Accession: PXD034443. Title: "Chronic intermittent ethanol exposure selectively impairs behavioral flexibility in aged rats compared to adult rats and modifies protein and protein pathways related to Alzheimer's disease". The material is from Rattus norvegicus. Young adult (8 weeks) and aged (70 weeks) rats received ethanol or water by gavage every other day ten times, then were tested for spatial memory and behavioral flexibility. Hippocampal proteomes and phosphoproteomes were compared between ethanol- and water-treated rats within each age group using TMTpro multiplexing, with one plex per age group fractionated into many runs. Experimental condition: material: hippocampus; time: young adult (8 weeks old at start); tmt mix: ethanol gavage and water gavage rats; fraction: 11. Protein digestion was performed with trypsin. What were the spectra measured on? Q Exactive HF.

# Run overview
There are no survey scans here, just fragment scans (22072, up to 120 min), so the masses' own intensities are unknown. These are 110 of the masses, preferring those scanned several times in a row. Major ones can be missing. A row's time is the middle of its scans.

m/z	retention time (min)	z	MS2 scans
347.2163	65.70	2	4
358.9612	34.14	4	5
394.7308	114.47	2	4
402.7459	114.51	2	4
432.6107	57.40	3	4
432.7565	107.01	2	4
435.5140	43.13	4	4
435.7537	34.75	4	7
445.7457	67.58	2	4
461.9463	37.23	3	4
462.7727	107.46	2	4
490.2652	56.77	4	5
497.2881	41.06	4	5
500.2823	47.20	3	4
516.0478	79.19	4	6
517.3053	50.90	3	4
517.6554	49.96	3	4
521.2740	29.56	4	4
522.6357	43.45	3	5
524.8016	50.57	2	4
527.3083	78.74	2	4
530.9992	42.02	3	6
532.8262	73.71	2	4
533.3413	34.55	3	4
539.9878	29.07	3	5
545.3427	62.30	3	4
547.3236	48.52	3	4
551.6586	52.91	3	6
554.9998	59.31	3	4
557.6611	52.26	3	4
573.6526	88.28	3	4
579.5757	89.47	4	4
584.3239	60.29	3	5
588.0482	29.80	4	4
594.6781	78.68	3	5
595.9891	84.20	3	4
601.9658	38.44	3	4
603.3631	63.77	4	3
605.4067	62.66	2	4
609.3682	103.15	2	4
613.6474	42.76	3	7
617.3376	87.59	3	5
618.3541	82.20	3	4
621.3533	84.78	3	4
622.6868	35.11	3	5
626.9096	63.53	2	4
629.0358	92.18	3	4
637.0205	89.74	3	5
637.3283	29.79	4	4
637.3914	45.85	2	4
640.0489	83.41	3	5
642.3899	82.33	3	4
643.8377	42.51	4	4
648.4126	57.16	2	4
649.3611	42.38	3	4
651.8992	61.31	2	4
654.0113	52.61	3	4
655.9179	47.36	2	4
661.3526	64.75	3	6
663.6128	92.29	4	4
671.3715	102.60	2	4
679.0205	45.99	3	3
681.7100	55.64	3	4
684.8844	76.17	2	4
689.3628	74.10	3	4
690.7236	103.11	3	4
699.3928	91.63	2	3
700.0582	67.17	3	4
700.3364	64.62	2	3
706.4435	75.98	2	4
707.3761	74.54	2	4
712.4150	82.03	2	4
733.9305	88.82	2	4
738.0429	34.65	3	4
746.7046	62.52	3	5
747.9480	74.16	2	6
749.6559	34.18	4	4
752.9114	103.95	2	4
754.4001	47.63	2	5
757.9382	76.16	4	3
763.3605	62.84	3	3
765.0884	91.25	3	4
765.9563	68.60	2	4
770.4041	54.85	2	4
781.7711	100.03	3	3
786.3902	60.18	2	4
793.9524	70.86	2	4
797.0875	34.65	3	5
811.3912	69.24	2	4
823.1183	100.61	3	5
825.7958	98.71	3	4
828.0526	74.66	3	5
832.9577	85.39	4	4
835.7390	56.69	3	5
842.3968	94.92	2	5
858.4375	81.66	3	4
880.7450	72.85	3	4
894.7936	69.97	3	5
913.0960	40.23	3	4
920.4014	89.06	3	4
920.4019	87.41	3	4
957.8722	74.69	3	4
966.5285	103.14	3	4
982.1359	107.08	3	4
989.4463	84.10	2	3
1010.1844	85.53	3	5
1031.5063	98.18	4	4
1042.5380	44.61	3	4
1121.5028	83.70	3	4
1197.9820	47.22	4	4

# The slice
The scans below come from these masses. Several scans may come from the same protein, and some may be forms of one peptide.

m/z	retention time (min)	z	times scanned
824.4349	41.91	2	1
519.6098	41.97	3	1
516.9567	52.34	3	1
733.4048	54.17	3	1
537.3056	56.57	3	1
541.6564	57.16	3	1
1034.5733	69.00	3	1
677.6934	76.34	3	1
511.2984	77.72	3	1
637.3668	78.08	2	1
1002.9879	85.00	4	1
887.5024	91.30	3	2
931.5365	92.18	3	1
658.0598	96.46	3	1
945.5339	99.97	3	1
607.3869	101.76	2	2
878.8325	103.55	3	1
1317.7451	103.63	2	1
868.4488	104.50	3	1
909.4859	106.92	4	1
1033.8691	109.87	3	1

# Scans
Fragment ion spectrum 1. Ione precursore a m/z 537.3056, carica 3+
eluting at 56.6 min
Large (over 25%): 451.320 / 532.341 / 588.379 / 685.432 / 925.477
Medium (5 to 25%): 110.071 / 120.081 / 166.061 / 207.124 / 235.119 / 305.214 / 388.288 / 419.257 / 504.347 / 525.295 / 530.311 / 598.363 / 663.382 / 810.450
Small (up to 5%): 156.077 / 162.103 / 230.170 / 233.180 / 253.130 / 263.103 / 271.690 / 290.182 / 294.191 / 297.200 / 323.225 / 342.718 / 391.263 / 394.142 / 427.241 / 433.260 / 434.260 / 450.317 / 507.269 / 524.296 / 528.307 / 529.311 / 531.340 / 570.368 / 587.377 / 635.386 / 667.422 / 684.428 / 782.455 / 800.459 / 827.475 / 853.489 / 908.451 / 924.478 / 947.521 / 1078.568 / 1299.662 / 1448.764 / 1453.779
Putative IDs: {"[+304.2071]-NIMFDPHK[+304.2071]": "99%"}
Source protein: Oxidation resistance protein 1 (Oxr1, Q4V8B0)
Marked peaks:
  588.379 y2
  451.320 y1
  685.432 y3
  925.477 b5
  532.341 b2
  419.257 b1
  663.382 b3
  235.119 internal PH
  110.071 imm. H
  120.081 imm. F
  504.347 a2
  207.124 internal PH-CO
  305.214 cleaved tag
  810.450 b4
  570.368 y2-H2O
  782.455 y4-H2O
  667.422 y3-H2O
  635.386 a3
  908.451 b5-NH3
  263.103 internal FD
  391.263 a1
  800.459 y4
  1078.568 y6
  394.142 internal MFD
  947.521 y5

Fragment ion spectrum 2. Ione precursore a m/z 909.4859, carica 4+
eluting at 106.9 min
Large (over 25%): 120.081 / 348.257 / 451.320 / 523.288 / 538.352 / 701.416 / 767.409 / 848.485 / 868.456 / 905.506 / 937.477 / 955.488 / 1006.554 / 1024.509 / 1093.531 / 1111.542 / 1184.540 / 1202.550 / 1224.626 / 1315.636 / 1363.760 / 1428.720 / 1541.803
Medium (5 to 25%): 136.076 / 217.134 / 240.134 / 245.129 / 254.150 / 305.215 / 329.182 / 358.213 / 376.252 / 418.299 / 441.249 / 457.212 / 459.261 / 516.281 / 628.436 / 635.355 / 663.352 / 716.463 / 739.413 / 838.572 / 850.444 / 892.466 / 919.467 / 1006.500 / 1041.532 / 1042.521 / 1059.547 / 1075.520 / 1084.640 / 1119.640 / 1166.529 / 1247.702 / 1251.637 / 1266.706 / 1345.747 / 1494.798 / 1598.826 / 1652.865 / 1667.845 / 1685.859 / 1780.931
Putative IDs: {"[+304.2071]-AM[+15.9949]PFTSSC[+57.0215]LIIGSLALTGMPFLTGFYSK[+304.2071]": "99%"}
Source protein: NADH-ubiquinone oxidoreductase chain 5 (Mt-nd5, P11661)
Marked peaks:
  1428.720 b10
  1315.636 b9
  1363.760 y9
  538.352 y2
  701.416 y3
  868.456 b5
  905.506 y5
  1006.554 y6
  937.477 b6-H2O
  767.409 b4
  451.320 y1
  523.288 b2
  1202.550 b8
  1184.540 b8-H2O
  1541.803 b11
  955.488 b6
  348.257 a1
  848.485 y4
  1024.509 b7-H2O
  120.081 imm. F
  245.129 internal PF
  217.134 internal PF-CO
  136.076 imm. Y
  1119.640 y7
  1042.521 b7
  739.413 a4
  1345.747 y9-H2O
  850.444 b5-H2O
  358.213 internal PFL
  1598.826 b12
  459.261 internal PFLT
  1251.637 b9-CH4SO
  1494.798 y10
  376.252 b1
  1266.706 y8
  1780.931 b14-H2O
  329.182 internal GSLA
  516.281 internal PFLTG
  1667.845 b13-H2O
  1685.859 b13
  1652.865 y12
  663.352 internal PFLTGF
  305.215 cleaved tag

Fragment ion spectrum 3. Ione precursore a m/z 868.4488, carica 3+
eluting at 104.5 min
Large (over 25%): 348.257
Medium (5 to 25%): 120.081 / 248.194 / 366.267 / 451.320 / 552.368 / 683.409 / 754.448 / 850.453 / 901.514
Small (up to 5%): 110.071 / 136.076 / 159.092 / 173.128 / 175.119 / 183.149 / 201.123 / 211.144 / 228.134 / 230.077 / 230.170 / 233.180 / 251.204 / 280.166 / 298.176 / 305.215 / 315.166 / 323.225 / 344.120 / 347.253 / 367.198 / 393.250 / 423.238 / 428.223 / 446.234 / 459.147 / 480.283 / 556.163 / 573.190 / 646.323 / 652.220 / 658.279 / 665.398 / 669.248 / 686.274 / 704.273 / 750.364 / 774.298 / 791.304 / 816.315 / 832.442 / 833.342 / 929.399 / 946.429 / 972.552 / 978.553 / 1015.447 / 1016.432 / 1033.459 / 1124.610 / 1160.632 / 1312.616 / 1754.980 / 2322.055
Putative IDs: {"NDNDNIFLSPLSISTAFAMTK[+304.2071]": "99%"}
Source protein: Antithrombin-III (rCG_45963, A6ID68)
Marked peaks:
  451.320 y1
  552.368 y2
  683.409 y3
  120.081 imm. F
  754.448 y4
  901.514 y5
  686.274 b6
  280.166 internal LSP-H2O
  669.248 b6-NH3
  305.215 cleaved tag
  1033.459 b9
  298.176 internal LSP
  972.552 y6
  946.429 b8
  1016.432 b9-NH3
  230.077 b2
  929.399 b8-NH3
  1015.447 b9-H2O
  1160.632 y8
  816.315 b7-NH3
  833.342 b7
  573.190 b5
  1312.616 b12-H2O
  459.147 b4
  556.163 b5-NH3
  344.120 b3
  658.279 a6
  665.398 y3-H2O

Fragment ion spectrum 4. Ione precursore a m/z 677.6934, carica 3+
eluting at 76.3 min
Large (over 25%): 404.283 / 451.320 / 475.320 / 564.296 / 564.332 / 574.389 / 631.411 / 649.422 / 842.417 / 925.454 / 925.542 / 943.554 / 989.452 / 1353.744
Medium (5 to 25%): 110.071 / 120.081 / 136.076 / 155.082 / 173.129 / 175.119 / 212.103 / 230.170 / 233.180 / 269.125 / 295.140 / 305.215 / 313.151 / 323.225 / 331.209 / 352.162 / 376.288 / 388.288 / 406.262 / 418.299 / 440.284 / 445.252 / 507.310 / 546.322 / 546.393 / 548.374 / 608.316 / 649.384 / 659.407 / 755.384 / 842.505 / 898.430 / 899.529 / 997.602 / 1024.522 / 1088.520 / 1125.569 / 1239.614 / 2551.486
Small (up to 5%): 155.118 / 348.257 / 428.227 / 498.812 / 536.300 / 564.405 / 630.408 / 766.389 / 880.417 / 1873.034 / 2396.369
Putative IDs: {"[+304.2071]-VAVGPNTVM[+15.9949]SFYNGVR": "99%"}
Source protein: Histone-lysine N-methyltransferase SETD7 (Setd7, A0A8I6A0F7)
Marked peaks:
  925.454 y8-CH4SO
  631.411 b4
  574.389 b3
  842.417 y7
  475.320 b2
  989.452 y8
  925.542 b7-H2O
  404.283 b1
  943.554 b7
  608.316 y5
  1024.522 y9-CH4SO
  755.384 y6
  120.081 imm. F
  305.215 cleaved tag
  175.119 y1
  842.505 b6
  136.076 imm. Y
  212.103 internal PN
  295.140 internal PNT-H2O
  1125.569 y10-CH4SO
  269.125 internal GPN
  445.252 y4
  1088.520 y9
  546.393 a3
  376.288 a1
  155.082 internal GP
  1239.614 y11-CH4SO
  331.209 y3
  313.151 internal PNT
  428.227 y4-NH3

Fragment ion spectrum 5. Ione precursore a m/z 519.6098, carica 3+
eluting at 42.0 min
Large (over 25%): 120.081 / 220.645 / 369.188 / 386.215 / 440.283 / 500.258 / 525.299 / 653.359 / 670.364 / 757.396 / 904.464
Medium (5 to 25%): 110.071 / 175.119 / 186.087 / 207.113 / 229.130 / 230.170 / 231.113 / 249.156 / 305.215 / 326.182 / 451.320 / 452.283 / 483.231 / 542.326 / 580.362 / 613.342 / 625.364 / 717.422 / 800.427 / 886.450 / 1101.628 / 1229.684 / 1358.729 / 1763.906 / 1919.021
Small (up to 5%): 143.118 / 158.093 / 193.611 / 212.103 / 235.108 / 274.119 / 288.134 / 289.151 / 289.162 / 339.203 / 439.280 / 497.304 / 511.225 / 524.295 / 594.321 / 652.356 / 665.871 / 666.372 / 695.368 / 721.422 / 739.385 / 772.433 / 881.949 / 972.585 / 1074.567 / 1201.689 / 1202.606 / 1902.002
Putative IDs: {"[+304.2071]-YGQFSGLNPGGR": "99%"}
Source protein: Serine/threonine-protein phosphatase PP1-alpha catalytic subunit (Ppp1ca, P62138)
Marked peaks:
  120.081 imm. F
  757.396 y8
  525.299 b2
  670.364 y7
  440.283 a1
  386.215 y4
  653.359 b3
  904.464 y9
  500.258 y5
  369.188 y4-NH3
  625.364 a3
  613.342 y6
  483.231 y5-NH3
  186.087 internal GQ
  175.119 y1
  886.450 y9-H2O
  305.215 cleaved tag
  207.113 internal FS-CO
  800.427 b4
  289.162 y3
  235.108 internal FS
  739.385 y8-H2O
  212.103 internal NP
  193.611 y4++
  158.093 y1-NH3
  772.433 a4
  497.304 a2

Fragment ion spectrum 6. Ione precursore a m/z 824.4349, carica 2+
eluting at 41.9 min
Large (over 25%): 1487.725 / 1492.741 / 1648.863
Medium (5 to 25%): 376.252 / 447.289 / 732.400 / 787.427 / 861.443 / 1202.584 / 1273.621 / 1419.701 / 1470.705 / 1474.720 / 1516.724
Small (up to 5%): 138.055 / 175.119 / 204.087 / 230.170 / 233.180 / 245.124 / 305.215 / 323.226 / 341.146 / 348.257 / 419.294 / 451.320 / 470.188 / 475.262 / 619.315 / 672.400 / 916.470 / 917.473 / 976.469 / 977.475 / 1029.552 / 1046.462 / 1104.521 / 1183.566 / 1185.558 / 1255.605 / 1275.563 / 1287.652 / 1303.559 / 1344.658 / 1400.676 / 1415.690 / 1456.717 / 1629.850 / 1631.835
Putative IDs: {"[+304.2071]-AAPQDELGSGGVSR": "99%"}
Source protein: Calcium/calmodulin-dependent protein kinase kinase 2 (Camkk2, O88831)
Marked peaks:
  861.443 y9
  447.289 b2
  376.252 b1
  732.400 y8
  787.427 b5
  175.119 y1
  348.257 a1
  305.215 cleaved tag
  619.315 y7
  1029.552 b7
  419.294 a2
  916.470 b6
  672.400 b4
  1183.566 y12-H2O
  470.188 internal PQDE
  977.475 y10 isotope
  976.469 y10
  475.262 y5
  245.124 y2-NH3
  1456.717 b13-NH3
  1104.521 y11
  341.146 internal PQD
  1287.652 b11

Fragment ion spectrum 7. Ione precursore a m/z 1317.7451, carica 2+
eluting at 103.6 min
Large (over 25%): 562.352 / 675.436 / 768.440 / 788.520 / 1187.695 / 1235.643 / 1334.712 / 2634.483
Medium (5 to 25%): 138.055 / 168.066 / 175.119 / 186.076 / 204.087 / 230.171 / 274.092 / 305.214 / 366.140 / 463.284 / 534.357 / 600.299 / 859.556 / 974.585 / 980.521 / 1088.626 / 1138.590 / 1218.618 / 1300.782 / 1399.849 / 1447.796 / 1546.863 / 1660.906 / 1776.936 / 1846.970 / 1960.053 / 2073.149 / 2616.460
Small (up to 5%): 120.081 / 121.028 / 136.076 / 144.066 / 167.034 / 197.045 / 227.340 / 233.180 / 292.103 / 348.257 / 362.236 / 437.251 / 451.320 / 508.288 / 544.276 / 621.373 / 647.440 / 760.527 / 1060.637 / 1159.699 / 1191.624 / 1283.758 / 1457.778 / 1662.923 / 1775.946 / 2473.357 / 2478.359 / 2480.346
Putative IDs: {"[+304.2071]-GTVLLADNVIVPGTPDFLAYVR": "99%"}
Source protein: Catechol O-methyltransferase (Comt, P22734)
Marked peaks:
  1235.643 y11
  675.436 b4
  768.440 y6
  788.520 b5
  2634.483 precursor
  1187.695 b9
  562.352 b3
  1334.712 y12
  1447.796 y13
  1660.906 y15
  974.585 b7
  1088.626 b8
  1399.849 b11
  1300.782 b10
  1846.970 y17
  859.556 b6
  463.284 b2
  1960.053 y18
  175.119 y1
  980.521 y8
  1546.863 y14
  2073.149 y19
  534.357 a3
  1218.618 y11-NH3
  1138.590 y10
  305.214 cleaved tag
  362.236 b1
  1159.699 a9
  647.440 a4
  1060.637 a8
  136.076 imm. Y
  760.527 a5
  120.081 imm. F
  1283.758 b10-NH3
  1775.946 y16
  437.251 y3
  621.373 y5
  508.288 y4
  544.276 internal PDFLA

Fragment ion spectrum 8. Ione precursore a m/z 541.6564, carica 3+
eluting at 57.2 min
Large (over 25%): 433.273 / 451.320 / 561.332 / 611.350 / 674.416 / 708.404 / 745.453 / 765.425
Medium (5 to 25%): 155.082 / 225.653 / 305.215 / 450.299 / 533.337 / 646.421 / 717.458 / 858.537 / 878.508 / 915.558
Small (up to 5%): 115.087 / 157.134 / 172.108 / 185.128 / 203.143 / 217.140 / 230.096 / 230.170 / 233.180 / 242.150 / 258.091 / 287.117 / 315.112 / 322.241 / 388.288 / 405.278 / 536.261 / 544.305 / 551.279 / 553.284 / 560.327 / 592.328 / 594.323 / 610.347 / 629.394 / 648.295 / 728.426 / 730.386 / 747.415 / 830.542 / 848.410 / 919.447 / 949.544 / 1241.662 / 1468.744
Putative IDs: {"[+304.2071]-QQLAIGPC[+57.0215]K[+304.2071]": "99%"}
Source protein: Arf-GAP with GTPase, ANK repeat and PH domain-containing protein 3 (Agap3, A0A0G2K2D4)
Marked peaks:
  561.332 b2
  745.453 b4
  708.404 y3
  674.416 b3
  611.350 y2
  765.425 y4
  451.320 y1
  433.273 b1
  646.421 a3
  858.537 b5
  155.082 internal GP
  305.215 cleaved tag
  533.337 a2
  878.508 y5
  717.458 a4
  915.558 b6
  315.112 internal GPC[+57.0215]
  230.096 internal PC[+57.0215]-CO
  830.542 a5
  405.278 a1
  544.305 b2-NH3
  258.091 internal PC[+57.0215]
  157.134 internal LA-CO
  594.323 y2-NH3
  728.426 b4-NH3
  747.415 y4-H2O
  185.128 internal LA
  949.544 y6
  242.150 internal QL
Apparently also in the isolation window: [+304.2071]-DATIASLEETNR [z=3] - b3 592.328, y5 648.295, y7 848.410, y8 919.447

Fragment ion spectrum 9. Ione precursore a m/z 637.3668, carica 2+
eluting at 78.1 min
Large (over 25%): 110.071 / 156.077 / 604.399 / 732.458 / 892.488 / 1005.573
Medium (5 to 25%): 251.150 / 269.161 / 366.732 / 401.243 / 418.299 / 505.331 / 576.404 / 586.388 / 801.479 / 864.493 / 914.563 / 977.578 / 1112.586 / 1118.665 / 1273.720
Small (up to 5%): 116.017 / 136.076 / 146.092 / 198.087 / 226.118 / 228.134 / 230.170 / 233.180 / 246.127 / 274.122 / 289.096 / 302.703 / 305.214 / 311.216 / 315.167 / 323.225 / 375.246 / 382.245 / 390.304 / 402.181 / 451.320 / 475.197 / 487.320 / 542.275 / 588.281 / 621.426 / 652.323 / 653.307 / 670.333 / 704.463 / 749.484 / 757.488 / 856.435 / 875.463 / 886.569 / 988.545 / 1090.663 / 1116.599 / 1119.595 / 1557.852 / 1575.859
Putative IDs: {"[+304.2071]-LSVQC[+57.0215]LLH": "99%"}
Source protein: glutathione transferase (Gstt3, A0A8I6GKZ0)
Marked peaks:
  156.077 y1
  892.488 b5
  732.458 b4
  110.071 imm. H
  604.399 b3
  1005.573 b6
  505.331 b2
  269.161 y2
  864.493 a5
  418.299 b1
  586.388 b3-H2O
  977.578 a6
  1273.720 precursor
  1118.665 b7
  576.404 a3
  251.150 y2-H2O
  487.320 b2-H2O
  704.463 a4
  390.304 a1
  542.275 y4
  305.214 cleaved tag
  856.435 y7
  1090.663 a7
  246.127 internal C[+57.0215]L-CO
  274.122 internal C[+57.0215]L
  402.181 internal QC[+57.0215]L
  382.245 y3
  289.096 internal QC[+57.0215]
  653.307 y5-NH3
  670.333 y5
  315.167 internal SVQ
  228.134 internal VQ
  875.463 b5-NH3
  475.197 internal SVQC[+57.0215]
  988.545 b6-NH3

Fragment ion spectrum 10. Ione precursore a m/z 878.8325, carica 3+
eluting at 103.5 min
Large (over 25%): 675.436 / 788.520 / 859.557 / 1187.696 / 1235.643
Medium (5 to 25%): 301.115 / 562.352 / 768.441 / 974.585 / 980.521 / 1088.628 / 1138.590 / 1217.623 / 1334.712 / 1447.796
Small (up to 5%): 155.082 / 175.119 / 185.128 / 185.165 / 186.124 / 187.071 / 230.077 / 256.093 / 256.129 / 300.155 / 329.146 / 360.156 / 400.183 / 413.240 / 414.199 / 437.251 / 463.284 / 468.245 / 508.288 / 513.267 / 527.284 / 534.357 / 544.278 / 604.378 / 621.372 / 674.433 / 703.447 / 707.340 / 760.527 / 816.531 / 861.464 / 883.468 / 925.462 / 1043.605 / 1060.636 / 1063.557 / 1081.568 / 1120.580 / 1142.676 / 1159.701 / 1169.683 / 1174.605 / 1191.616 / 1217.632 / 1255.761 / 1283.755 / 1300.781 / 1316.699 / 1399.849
The same neutral mass as scan 7, at another charge and at about the same time. The peaks in common include scan 7's y4, y5, y6, y8, y10, y11, y12 and y13.
Putative IDs: {"[+304.2071]-GTVLLADNVIVPGTPDFLAYVR": "99%"}
Source protein: Catechol O-methyltransferase (Comt, P22734)
Marked peaks:
  1235.643 y11
  675.436 b4
  788.520 b5
  1187.696 b9
  859.557 b6
  1088.628 b8
  980.521 y8
  1334.712 y12
  974.585 b7
  768.441 y6
  562.352 b3
  1447.796 y13
  1138.590 y10
  301.115 internal ADN
  300.155 internal LAD
  256.129 internal PGT
  155.082 internal PG
  1300.781 b10
  414.199 internal LADN
  175.119 y1
  230.077 internal DN
  1081.568 y9
  1217.632 y11-H2O
  883.468 y7
  1063.557 y9-H2O
  1169.683 b9-H2O
  1316.699 y12-H2O
  508.288 y4
  463.284 b2
  413.240 internal LLAD
  621.372 y5
  185.128 internal LA
  1159.701 a9
  1399.849 b11
  187.071 internal AD
  1060.636 a8
  360.156 internal PDF
  437.251 y3
  400.183 internal ADNV
  329.146 internal DNV
  1283.755 b10-NH3
  534.357 a3
  760.527 a5
  707.340 internal PDFLAY
  1120.580 y10-H2O
  544.278 internal PDFLA

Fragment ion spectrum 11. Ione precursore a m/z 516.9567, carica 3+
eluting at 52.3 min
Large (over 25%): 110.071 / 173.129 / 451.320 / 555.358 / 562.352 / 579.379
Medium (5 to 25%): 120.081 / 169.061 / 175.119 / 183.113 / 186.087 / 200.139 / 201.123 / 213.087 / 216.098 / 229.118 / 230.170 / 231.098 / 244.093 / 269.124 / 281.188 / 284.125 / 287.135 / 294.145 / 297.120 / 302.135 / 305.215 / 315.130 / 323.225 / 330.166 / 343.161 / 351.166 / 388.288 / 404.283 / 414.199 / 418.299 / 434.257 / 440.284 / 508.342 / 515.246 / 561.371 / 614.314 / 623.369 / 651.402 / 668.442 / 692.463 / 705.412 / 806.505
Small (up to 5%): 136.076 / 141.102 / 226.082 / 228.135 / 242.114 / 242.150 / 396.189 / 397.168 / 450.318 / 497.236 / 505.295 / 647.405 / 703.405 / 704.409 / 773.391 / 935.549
Putative IDs: {"SLEGQVENLQK[+304.2071]": "99%"}
Source protein: Nucleoprotein TPR (Tpr, F1MA98)
Marked peaks:
  451.320 y1
  173.129 a2
  579.379 y2
  562.352 y2-NH3
  305.215 cleaved tag
  201.123 b2
  186.087 internal GQ
  216.098 internal EN-CO
  297.120 internal EGQ-H2O
  315.130 internal EGQ
  692.463 y3
  200.139 internal QV-CO
  183.113 b2-H2O
  515.246 b5
  614.314 b6
  561.371 y2-H2O
  806.505 y4
  330.166 b3
  229.118 internal VE
  244.093 internal EN
  343.161 internal VEN
  414.199 internal EGQV
  226.082 internal EN-H2O
  497.236 b5-H2O
  242.150 internal LQ
  228.135 internal QV
  935.549 y5

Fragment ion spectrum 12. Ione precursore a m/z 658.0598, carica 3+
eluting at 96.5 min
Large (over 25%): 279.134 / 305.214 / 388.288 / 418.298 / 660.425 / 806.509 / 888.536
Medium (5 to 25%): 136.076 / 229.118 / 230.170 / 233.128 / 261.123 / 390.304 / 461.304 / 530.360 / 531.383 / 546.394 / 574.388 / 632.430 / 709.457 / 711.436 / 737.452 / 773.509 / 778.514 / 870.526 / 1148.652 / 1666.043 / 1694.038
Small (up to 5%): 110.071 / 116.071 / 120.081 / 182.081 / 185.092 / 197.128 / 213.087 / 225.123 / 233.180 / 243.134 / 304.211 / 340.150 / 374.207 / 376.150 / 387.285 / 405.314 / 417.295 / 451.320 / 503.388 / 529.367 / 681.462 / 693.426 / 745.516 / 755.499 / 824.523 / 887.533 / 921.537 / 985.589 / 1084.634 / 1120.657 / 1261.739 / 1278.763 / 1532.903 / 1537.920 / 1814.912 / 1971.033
Putative IDs: {"[+304.2071]-LLEIDPYLK[+304.2071]PY": "99%"}
Source protein: 1,4-alpha-glucan branching enzyme (Gbe1, A0A0G2JTB2)
Marked peaks:
  888.536 b5
  279.134 y2
  660.425 b3
  305.214 cleaved tag
  806.509 y4-H2O
  418.298 b1
  531.383 b2
  773.509 b4
  1694.038 b9
  261.123 y2-H2O
  711.436 y3
  546.394 internal LK[+304.2071]
  1148.652 b7
  709.457 internal YLK[+304.2071]
  136.076 imm. Y
  870.526 b5-H2O
  1666.043 a9
  229.118 internal ID
  632.430 a3
  390.304 a1
  530.360 internal K[+304.2071]P
  887.533 b10-NH3++
  824.523 y4
  1261.739 b8
  1120.657 a7
  985.589 b6
  374.207 internal PYL
  376.150 internal DPY
  185.092 internal DP-CO
  745.516 a4
  693.426 y3-H2O
  213.087 internal DP
  755.499 b4-H2O
  182.081 y1
  1084.634 y6
  243.134 internal LE
  503.388 a2
  225.123 internal LE-H2O

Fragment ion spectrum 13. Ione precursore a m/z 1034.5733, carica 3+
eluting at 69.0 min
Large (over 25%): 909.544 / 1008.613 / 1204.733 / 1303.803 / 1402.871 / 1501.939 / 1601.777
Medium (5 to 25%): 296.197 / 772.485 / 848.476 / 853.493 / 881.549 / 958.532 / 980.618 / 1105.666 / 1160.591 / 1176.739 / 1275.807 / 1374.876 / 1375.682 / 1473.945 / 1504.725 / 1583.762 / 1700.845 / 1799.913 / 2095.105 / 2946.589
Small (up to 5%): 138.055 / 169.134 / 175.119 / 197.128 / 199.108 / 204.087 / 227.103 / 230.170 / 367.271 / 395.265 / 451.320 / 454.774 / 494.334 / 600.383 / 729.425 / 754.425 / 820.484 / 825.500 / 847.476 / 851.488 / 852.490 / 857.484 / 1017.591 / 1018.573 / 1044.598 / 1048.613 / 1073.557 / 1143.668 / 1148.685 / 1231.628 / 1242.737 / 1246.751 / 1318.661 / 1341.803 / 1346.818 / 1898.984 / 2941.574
Putative IDs: no confident match

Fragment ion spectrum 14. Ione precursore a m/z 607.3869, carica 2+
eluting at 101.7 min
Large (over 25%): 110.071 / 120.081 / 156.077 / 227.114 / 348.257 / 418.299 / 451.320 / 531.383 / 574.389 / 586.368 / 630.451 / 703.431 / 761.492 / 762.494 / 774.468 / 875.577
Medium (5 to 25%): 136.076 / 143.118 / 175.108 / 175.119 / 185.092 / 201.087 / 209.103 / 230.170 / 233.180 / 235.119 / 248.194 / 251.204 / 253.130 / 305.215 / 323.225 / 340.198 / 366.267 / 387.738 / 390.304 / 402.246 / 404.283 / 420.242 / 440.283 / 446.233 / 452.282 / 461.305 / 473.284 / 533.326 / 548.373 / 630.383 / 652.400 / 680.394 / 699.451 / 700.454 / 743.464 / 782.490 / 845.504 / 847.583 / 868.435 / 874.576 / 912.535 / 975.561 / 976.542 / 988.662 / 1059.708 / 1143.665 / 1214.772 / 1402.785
Putative IDs: {"[+304.2071]-LLVMLLAH": "99%"}
Source protein: Arf-GAP with GTPase, ANK repeat and PH domain-containing protein 3 (Agap3, A0A0G2K2D4)
Marked peaks:
  156.077 y1
  630.451 b3
  110.071 imm. H
  531.383 b2
  227.114 y2
  418.299 b1
  761.492 b4
  305.215 cleaved tag
  874.576 b5
  340.198 y3
  209.103 y2-H2O
  390.304 a1

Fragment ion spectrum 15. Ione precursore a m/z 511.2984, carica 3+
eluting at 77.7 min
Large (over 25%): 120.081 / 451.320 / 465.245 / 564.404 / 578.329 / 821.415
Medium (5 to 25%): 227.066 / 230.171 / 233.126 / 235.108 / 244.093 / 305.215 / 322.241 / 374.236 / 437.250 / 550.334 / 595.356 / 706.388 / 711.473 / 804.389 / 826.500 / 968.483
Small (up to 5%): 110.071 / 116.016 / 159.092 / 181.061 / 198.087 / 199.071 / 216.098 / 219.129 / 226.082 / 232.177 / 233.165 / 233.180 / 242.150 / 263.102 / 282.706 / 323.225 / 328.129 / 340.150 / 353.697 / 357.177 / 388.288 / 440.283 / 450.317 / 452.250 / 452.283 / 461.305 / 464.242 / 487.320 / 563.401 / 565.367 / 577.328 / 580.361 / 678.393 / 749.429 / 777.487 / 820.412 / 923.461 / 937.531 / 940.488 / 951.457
Putative IDs: {"[+304.2071]-C[+57.0215]IQDFLK[+304.2071]": "99%"}
Source protein: Potassium channel tetramerization domain containing 16 (Kctd16, A0ABK0M5I7)
Marked peaks:
  465.245 b1
  451.320 y1
  120.081 imm. F
  821.415 b4
  564.404 y2
  578.329 b2
  550.334 a2
  826.500 y4
  711.473 y3
  706.388 b3
  244.093 internal QD
  305.215 cleaved tag
  804.389 b4-NH3
  437.250 a1
  235.108 internal DF-CO
  968.483 b5
  940.488 a5
  242.150 internal IQ
  357.177 internal IQD
  263.102 internal DF
  678.393 a3
  951.457 b5-NH3
  282.706 y2++
  937.531 y5-NH3
  216.098 internal QD-CO

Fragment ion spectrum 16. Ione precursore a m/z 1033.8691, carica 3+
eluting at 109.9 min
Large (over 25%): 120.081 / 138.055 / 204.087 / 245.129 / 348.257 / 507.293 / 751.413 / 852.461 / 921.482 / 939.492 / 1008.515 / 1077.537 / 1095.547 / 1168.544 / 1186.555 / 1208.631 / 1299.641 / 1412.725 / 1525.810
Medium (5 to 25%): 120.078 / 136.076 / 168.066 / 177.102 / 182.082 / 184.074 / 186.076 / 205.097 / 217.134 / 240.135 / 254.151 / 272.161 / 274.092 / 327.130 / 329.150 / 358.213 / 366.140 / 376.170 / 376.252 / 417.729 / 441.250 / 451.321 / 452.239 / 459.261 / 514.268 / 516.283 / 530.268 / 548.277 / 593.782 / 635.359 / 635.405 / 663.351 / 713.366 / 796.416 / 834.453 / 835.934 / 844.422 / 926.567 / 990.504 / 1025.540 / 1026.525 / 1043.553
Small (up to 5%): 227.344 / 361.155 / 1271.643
Putative IDs: {"[+304.2071]-AMPFTSSC[+57.0215]LIIGSLALTGMPFLTGFY": "99%"}
Source protein: NADH-ubiquinone oxidoreductase chain 5 (Mt-nd5, P11661)
Marked peaks:
  1412.725 b10
  1299.641 b9
  921.482 b6-H2O
  852.461 b5
  507.293 b2
  120.081 imm. F
  1168.544 b8-H2O
  751.413 b4
  1008.515 b7-H2O
  939.492 b6
  1525.810 b11
  1186.555 b8
  245.129 internal PF
  348.257 a1
  844.422 y7
  177.102 internal GF-CO
  217.134 internal PF-CO
  376.252 b1
  358.213 internal PFL
  182.082 y1
  1026.525 b7
  329.150 y2
  136.076 imm. Y
  663.351 internal PFLTGF
  459.261 internal PFLT
  376.170 internal MPF
  254.151 internal SLA-H2O
  834.453 b5-H2O
  205.097 internal GF
  516.283 internal PFLTG
  272.161 internal SLA
  1271.643 a9
  361.155 internal SC[+57.0215]L

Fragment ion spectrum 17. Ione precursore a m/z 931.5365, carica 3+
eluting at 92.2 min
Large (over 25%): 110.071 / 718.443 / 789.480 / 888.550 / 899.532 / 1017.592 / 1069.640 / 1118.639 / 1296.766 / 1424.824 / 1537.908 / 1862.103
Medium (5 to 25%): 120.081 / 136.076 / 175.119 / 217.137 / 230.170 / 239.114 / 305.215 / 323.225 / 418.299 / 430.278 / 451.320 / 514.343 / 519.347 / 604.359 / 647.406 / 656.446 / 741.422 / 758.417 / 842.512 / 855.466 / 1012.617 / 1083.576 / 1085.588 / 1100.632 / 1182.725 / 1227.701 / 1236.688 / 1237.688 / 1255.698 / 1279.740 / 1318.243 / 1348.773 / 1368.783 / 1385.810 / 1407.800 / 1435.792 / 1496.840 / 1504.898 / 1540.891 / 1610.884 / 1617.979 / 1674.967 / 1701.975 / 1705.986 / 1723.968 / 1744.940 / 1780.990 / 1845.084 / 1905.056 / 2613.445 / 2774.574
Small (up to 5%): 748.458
Putative IDs: {"[+304.2071]-LTQAAVETHLQNLGLGGELILAAR": "99%"}
Source protein: Atypical kinase COQ8A, mitochondrial (Coq8a, Q5BJQ0)
Marked peaks:
  110.071 imm. H
  1069.640 y11
  789.480 b5
  1424.824 y14
  1296.766 y13
  1118.639 b8
  1537.908 y15
  899.532 y9
  1017.592 b7
  718.443 b4
  888.550 b6
  1255.698 b9
  1610.884 b12
  1182.725 y12
  1100.632 b8-H2O
  1368.783 b10
  1237.688 b9-H2O
  1496.840 b11
  175.119 y1
  1407.800 y14-NH3
  1674.967 y16
  418.299 b1
  1227.701 a9
  1012.617 y10
  1723.968 b13
  1780.990 b14
  647.406 b3
  656.446 y6
  519.347 b2
  1905.056 y18
  842.512 y8
  430.278 y4
  305.215 cleaved tag
  1279.740 y13-NH3
  239.114 internal TH

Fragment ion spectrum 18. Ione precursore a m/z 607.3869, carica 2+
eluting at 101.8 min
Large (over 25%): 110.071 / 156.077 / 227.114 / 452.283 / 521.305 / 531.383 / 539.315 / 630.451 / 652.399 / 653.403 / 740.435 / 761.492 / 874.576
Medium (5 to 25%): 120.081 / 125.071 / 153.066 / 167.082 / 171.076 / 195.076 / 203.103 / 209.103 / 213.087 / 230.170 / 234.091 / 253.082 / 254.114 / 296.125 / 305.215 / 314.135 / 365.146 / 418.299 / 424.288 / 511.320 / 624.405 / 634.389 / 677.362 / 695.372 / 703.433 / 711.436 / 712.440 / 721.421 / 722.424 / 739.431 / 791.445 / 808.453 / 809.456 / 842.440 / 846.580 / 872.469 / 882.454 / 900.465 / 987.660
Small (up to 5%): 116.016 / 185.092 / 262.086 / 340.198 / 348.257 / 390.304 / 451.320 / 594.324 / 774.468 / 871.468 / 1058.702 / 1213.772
The same precursor as scan 14 and at about the same time. Shared peaks include that scan's b1, b2, b3, b4, b5, y1, y2 and y3.
Putative IDs: {"[+304.2071]-LLVMLLAH": "99%"}
Source protein: Arf-GAP with GTPase, ANK repeat and PH domain-containing protein 3 (Agap3, A0A0G2K2D4)
Marked peaks:
  156.077 y1
  761.492 b4
  630.451 b3
  874.576 b5
  110.071 imm. H
  227.114 y2
  531.383 b2
  418.299 b1
  987.660 b6
  305.215 cleaved tag
  209.103 y2-H2O
  846.580 a5
  1213.772 precursor
  390.304 a1
  1058.702 b7
  340.198 y3

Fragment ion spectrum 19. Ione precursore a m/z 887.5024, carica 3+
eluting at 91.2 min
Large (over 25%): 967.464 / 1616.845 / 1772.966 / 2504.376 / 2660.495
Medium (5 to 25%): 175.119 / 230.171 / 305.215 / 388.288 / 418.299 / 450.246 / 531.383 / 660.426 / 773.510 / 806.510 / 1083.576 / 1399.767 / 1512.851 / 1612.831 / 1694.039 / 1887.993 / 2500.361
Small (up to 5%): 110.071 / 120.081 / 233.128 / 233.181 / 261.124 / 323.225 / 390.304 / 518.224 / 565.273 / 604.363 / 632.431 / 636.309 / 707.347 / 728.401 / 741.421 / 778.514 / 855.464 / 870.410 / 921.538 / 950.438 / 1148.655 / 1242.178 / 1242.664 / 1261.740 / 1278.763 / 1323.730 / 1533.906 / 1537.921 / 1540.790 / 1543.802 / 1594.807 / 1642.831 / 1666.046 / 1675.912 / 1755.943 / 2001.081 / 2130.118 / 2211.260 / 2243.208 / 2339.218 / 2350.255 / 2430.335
Compared with scan 12, this peptide measures about 688.33 Da heavier. Recurring here: scan 12's b1, b2, b3, b4, b7, b8 and b9. Moved by the same mass: scan 12's y1 to 870.410 (y7 here), y2 to 967.464 (y8 here), y3 to 1399.767 (y9 here), y4 to 1512.851 (y10 here), y6 to 1772.966 (y12 here).
Putative IDs: {"[+304.2071]-LLEIDPYLK[+304.2071]PYAADFQR": "99%"}
Source protein: 1,4-alpha-glucan branching enzyme (Gbe1, A0A0G2JTB2)
Marked peaks:
  1772.966 y12
  967.464 y8
  2660.495 precursor
  450.246 y3
  660.426 b3
  418.299 b1
  1399.767 y9
  1694.039 b9
  806.510 internal PYLK[+304.2071]
  1512.851 y10
  531.383 b2
  305.215 cleaved tag
  773.510 b4
  175.119 y1
  1887.993 y13
  390.304 a1
  1675.912 y11
  1148.655 b7
  1261.740 b8
  707.347 y6
  2243.208 y16
  950.438 y8-NH3
  2211.260 b14
  120.081 imm. F
  870.410 y7
  636.309 y5
  1666.046 a9
  2130.118 y15
  261.124 internal PY
  233.128 internal PY-CO
  565.273 y4
  1755.943 y12-NH3
  632.431 a3
  2001.081 y14
  518.224 internal PYAAD

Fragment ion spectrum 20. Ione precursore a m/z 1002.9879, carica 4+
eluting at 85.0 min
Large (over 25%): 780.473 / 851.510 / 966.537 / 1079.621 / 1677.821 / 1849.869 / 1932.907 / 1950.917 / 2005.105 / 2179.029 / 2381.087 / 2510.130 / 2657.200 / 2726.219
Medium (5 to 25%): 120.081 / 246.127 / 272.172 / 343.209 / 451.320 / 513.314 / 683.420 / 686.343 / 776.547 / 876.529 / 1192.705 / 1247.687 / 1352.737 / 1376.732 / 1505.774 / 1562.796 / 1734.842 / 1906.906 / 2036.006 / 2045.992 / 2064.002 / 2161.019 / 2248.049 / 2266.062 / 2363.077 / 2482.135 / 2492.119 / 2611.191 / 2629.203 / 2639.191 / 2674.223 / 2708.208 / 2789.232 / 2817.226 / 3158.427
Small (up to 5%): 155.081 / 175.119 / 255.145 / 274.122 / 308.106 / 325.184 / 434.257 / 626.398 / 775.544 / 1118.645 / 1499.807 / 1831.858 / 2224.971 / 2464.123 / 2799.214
Putative IDs: {"[+304.2071]-EHDK[+304.2071]EEEGDGDTLDSDEFC[+57.0215]ILDAPGLGIAPR": "99%"}
Source protein: Autophagy related 2A (Atg2a, A0A8I6A310)
Marked peaks:
  2510.130 b17
  780.473 y8
  2381.087 b16
  2179.029 b14
  966.537 y10
  851.510 y9
  1079.621 y11
  1849.869 b11
  1677.821 b9
  2657.200 b18
  1950.917 b12
  1932.907 b12-H2O
  2363.077 b16-H2O
  2064.002 b13
  2492.119 b17-H2O
  1505.774 b7
  1192.705 y12
  2817.226 b19
  2266.062 b15
  2482.135 a17
  120.081 imm. F
  2629.203 a18
  2789.232 a19
  513.314 y5
  1376.732 b6
  1352.737 y13
  2161.019 b14-H2O
  2045.992 b13-H2O
  343.209 y3
  2639.191 b18-H2O
  683.420 y7
  272.172 y2
  686.343 b3
  2248.049 b15-H2O
  1247.687 b5
  1734.842 b10
  3158.427 b22
  2036.006 a13
  246.127 internal C[+57.0215]I-CO
  1562.796 b8
  1118.645 b4
  434.257 b1
  2799.214 b19-H2O
  175.119 y1
  274.122 internal C[+57.0215]I
  1831.858 b11-H2O
  626.398 y6
  1499.807 y14
  255.145 y2-NH3
  155.081 internal PG
  308.106 internal FC[+57.0215]

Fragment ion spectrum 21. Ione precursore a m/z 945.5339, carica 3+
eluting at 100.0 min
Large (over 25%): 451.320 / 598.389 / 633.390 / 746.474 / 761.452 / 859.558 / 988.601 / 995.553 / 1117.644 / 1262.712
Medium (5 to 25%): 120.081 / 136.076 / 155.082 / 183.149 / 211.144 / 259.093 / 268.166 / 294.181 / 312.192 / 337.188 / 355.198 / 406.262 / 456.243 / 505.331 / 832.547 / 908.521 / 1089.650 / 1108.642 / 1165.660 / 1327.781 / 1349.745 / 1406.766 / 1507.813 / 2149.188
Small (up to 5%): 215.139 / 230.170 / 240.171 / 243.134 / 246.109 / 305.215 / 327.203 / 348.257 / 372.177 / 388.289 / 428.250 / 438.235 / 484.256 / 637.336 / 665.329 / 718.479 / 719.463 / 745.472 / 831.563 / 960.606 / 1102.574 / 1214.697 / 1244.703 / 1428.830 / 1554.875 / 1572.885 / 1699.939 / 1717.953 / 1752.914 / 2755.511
Putative IDs: {"[+304.2071]-TVQLIEEPITGSPGLSFYFK[+304.2071]": "99%"}
Source protein: Beta-mannosidase (Manba, Q4FZV0)
Marked peaks:
  1117.644 b7
  746.474 b4
  859.558 b5
  1262.712 y8
  988.601 b6
  633.390 b3
  761.452 y3
  598.389 y2
  995.553 y5
  451.320 y1
  908.521 y4
  183.149 internal PI-CO
  505.331 b2
  155.082 internal PG
  312.192 internal PIT
  1165.660 y7
  1327.781 b9
  211.144 internal PI
  1406.766 y10
  294.181 internal PIT-H2O
  406.262 b1
  268.166 internal PGL
  259.093 internal EE
  1089.650 a7
  120.081 imm. F
  1349.745 y9
  1507.813 y11
  355.198 internal SPGL
  136.076 imm. Y
  456.243 internal PITGS
  1108.642 y6
  305.215 cleaved tag
  718.479 a4
  1572.885 b12
  243.134 internal IE
  1244.703 y8-H2O
  831.563 a5
  1428.830 b10
  1214.697 b8
  665.329 internal PGLSFY
  1554.875 b12-H2O
  1717.953 y13
  372.177 internal IEE
  215.139 internal IT
  246.109 internal TGS
  1699.939 y13-H2O
  960.606 a6

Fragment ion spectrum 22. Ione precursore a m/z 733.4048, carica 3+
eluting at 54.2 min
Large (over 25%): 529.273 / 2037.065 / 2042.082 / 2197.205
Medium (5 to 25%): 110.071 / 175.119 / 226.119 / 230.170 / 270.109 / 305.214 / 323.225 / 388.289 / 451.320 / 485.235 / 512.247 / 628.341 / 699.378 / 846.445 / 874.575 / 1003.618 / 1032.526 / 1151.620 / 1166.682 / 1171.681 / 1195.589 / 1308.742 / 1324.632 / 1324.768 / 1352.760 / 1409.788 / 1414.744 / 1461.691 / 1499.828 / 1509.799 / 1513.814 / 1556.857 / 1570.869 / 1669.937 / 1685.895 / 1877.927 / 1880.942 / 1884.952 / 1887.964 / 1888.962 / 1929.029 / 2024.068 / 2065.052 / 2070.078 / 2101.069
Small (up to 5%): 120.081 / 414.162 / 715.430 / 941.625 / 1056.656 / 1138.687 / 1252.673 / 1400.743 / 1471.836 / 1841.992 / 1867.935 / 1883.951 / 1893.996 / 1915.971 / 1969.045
Putative IDs: {"[+304.2071]-K[+304.2071]HEYWFAVPQER": "99%"}
Source protein: Oxidation resistance protein 1 (Oxr1, Q4V8B0)
Marked peaks:
  529.273 y4
  1195.589 y9
  1461.691 y11
  1570.869 b7
  846.445 y7
  175.119 y1
  1003.618 b3
  1032.526 y8
  1324.632 y10
  1166.682 b4
  699.378 y6
  512.247 y4-NH3
  1499.828 b6
  1352.760 b5
  110.071 imm. H
  305.214 cleaved tag
  1324.768 a5
  1669.937 b8
  874.575 b2
  628.341 y5
  1138.687 a4
  1471.836 a6
  120.081 imm. F

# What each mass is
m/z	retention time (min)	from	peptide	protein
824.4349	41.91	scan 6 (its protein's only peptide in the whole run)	[+304.2071]-AAPQDELGSGGVSR	Camkk2 (rests on one peptide)
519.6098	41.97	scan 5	[+304.2071]-YGQFSGLNPGGR	Ppp1ca
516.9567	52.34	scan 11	SLEGQVENLQK[+304.2071]	Tpr
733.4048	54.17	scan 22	[+304.2071]-K[+304.2071]HEYWFAVPQER	Oxr1
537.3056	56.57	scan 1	[+304.2071]-NIMFDPHK[+304.2071]	Oxr1
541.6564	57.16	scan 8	[+304.2071]-QQLAIGPC[+57.0215]K[+304.2071]	Agap3
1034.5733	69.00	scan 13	no label	-
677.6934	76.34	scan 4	[+304.2071]-VAVGPNTVM[+15.9949]SFYNGVR	Setd7
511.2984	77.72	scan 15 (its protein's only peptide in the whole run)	[+304.2071]-C[+57.0215]IQDFLK[+304.2071]	Kctd16 (rests on one peptide)
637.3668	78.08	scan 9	[+304.2071]-LSVQC[+57.0215]LLH	Gstt3
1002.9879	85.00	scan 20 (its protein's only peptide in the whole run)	[+304.2071]-EHDK[+304.2071]EEEGDGDTLDSDEFC[+57.0215]ILDAPGLGIAPR	Atg2a (rests on one peptide)
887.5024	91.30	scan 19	[+304.2071]-LLEIDPYLK[+304.2071]PYAADFQR	Gbe1
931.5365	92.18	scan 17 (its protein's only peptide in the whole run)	[+304.2071]-LTQAAVETHLQNLGLGGELILAAR	Coq8a (rests on one peptide)
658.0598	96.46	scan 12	[+304.2071]-LLEIDPYLK[+304.2071]PY	Gbe1
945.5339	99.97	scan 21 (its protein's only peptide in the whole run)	[+304.2071]-TVQLIEEPITGSPGLSFYFK[+304.2071]	Manba (rests on one peptide)
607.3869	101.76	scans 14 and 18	[+304.2071]-LLVMLLAH	Agap3
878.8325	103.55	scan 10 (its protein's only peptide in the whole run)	[+304.2071]-GTVLLADNVIVPGTPDFLAYVR	Comt (rests on one peptide)
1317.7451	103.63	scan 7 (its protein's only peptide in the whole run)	[+304.2071]-GTVLLADNVIVPGTPDFLAYVR	Comt (rests on one peptide)
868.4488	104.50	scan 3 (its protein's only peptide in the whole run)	NDNDNIFLSPLSISTAFAMTK[+304.2071]	Antithrombin-III (A6ID68) (rests on one peptide)
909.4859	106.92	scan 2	[+304.2071]-AM[+15.9949]PFTSSC[+57.0215]LIIGSLALTGMPFLTGFYSK[+304.2071]	Mt-nd5
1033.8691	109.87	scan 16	[+304.2071]-AMPFTSSC[+57.0215]LIIGSLALTGMPFLTGFY	Mt-nd5

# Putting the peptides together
- Scans 1 and 22: 2 peptides of Oxidation resistance protein 1 (Oxr1, Q4V8B0). These scans cover residues 232-239 and 580-591 of its 839 residues.
- Scans 2 and 16: 2 peptides of NADH-ubiquinone oxidoreductase chain 5 (Mt-nd5, P11661). These scans cover residues 364-391 of its 609 residues.
- Scans 8, 14 and 18: 2 peptides of Arf-GAP with GTPase, ANK repeat and PH domain-containing protein 3 (Agap3, A0A0G2K2D4). These scans cover residues 291-299 and 798-805 of its 909 residues.
- Scans 12 and 19: 2 peptides of 1,4-alpha-glucan branching enzyme (Gbe1, A0A0G2JTB2). These scans cover residues 31-47 of its 727 residues.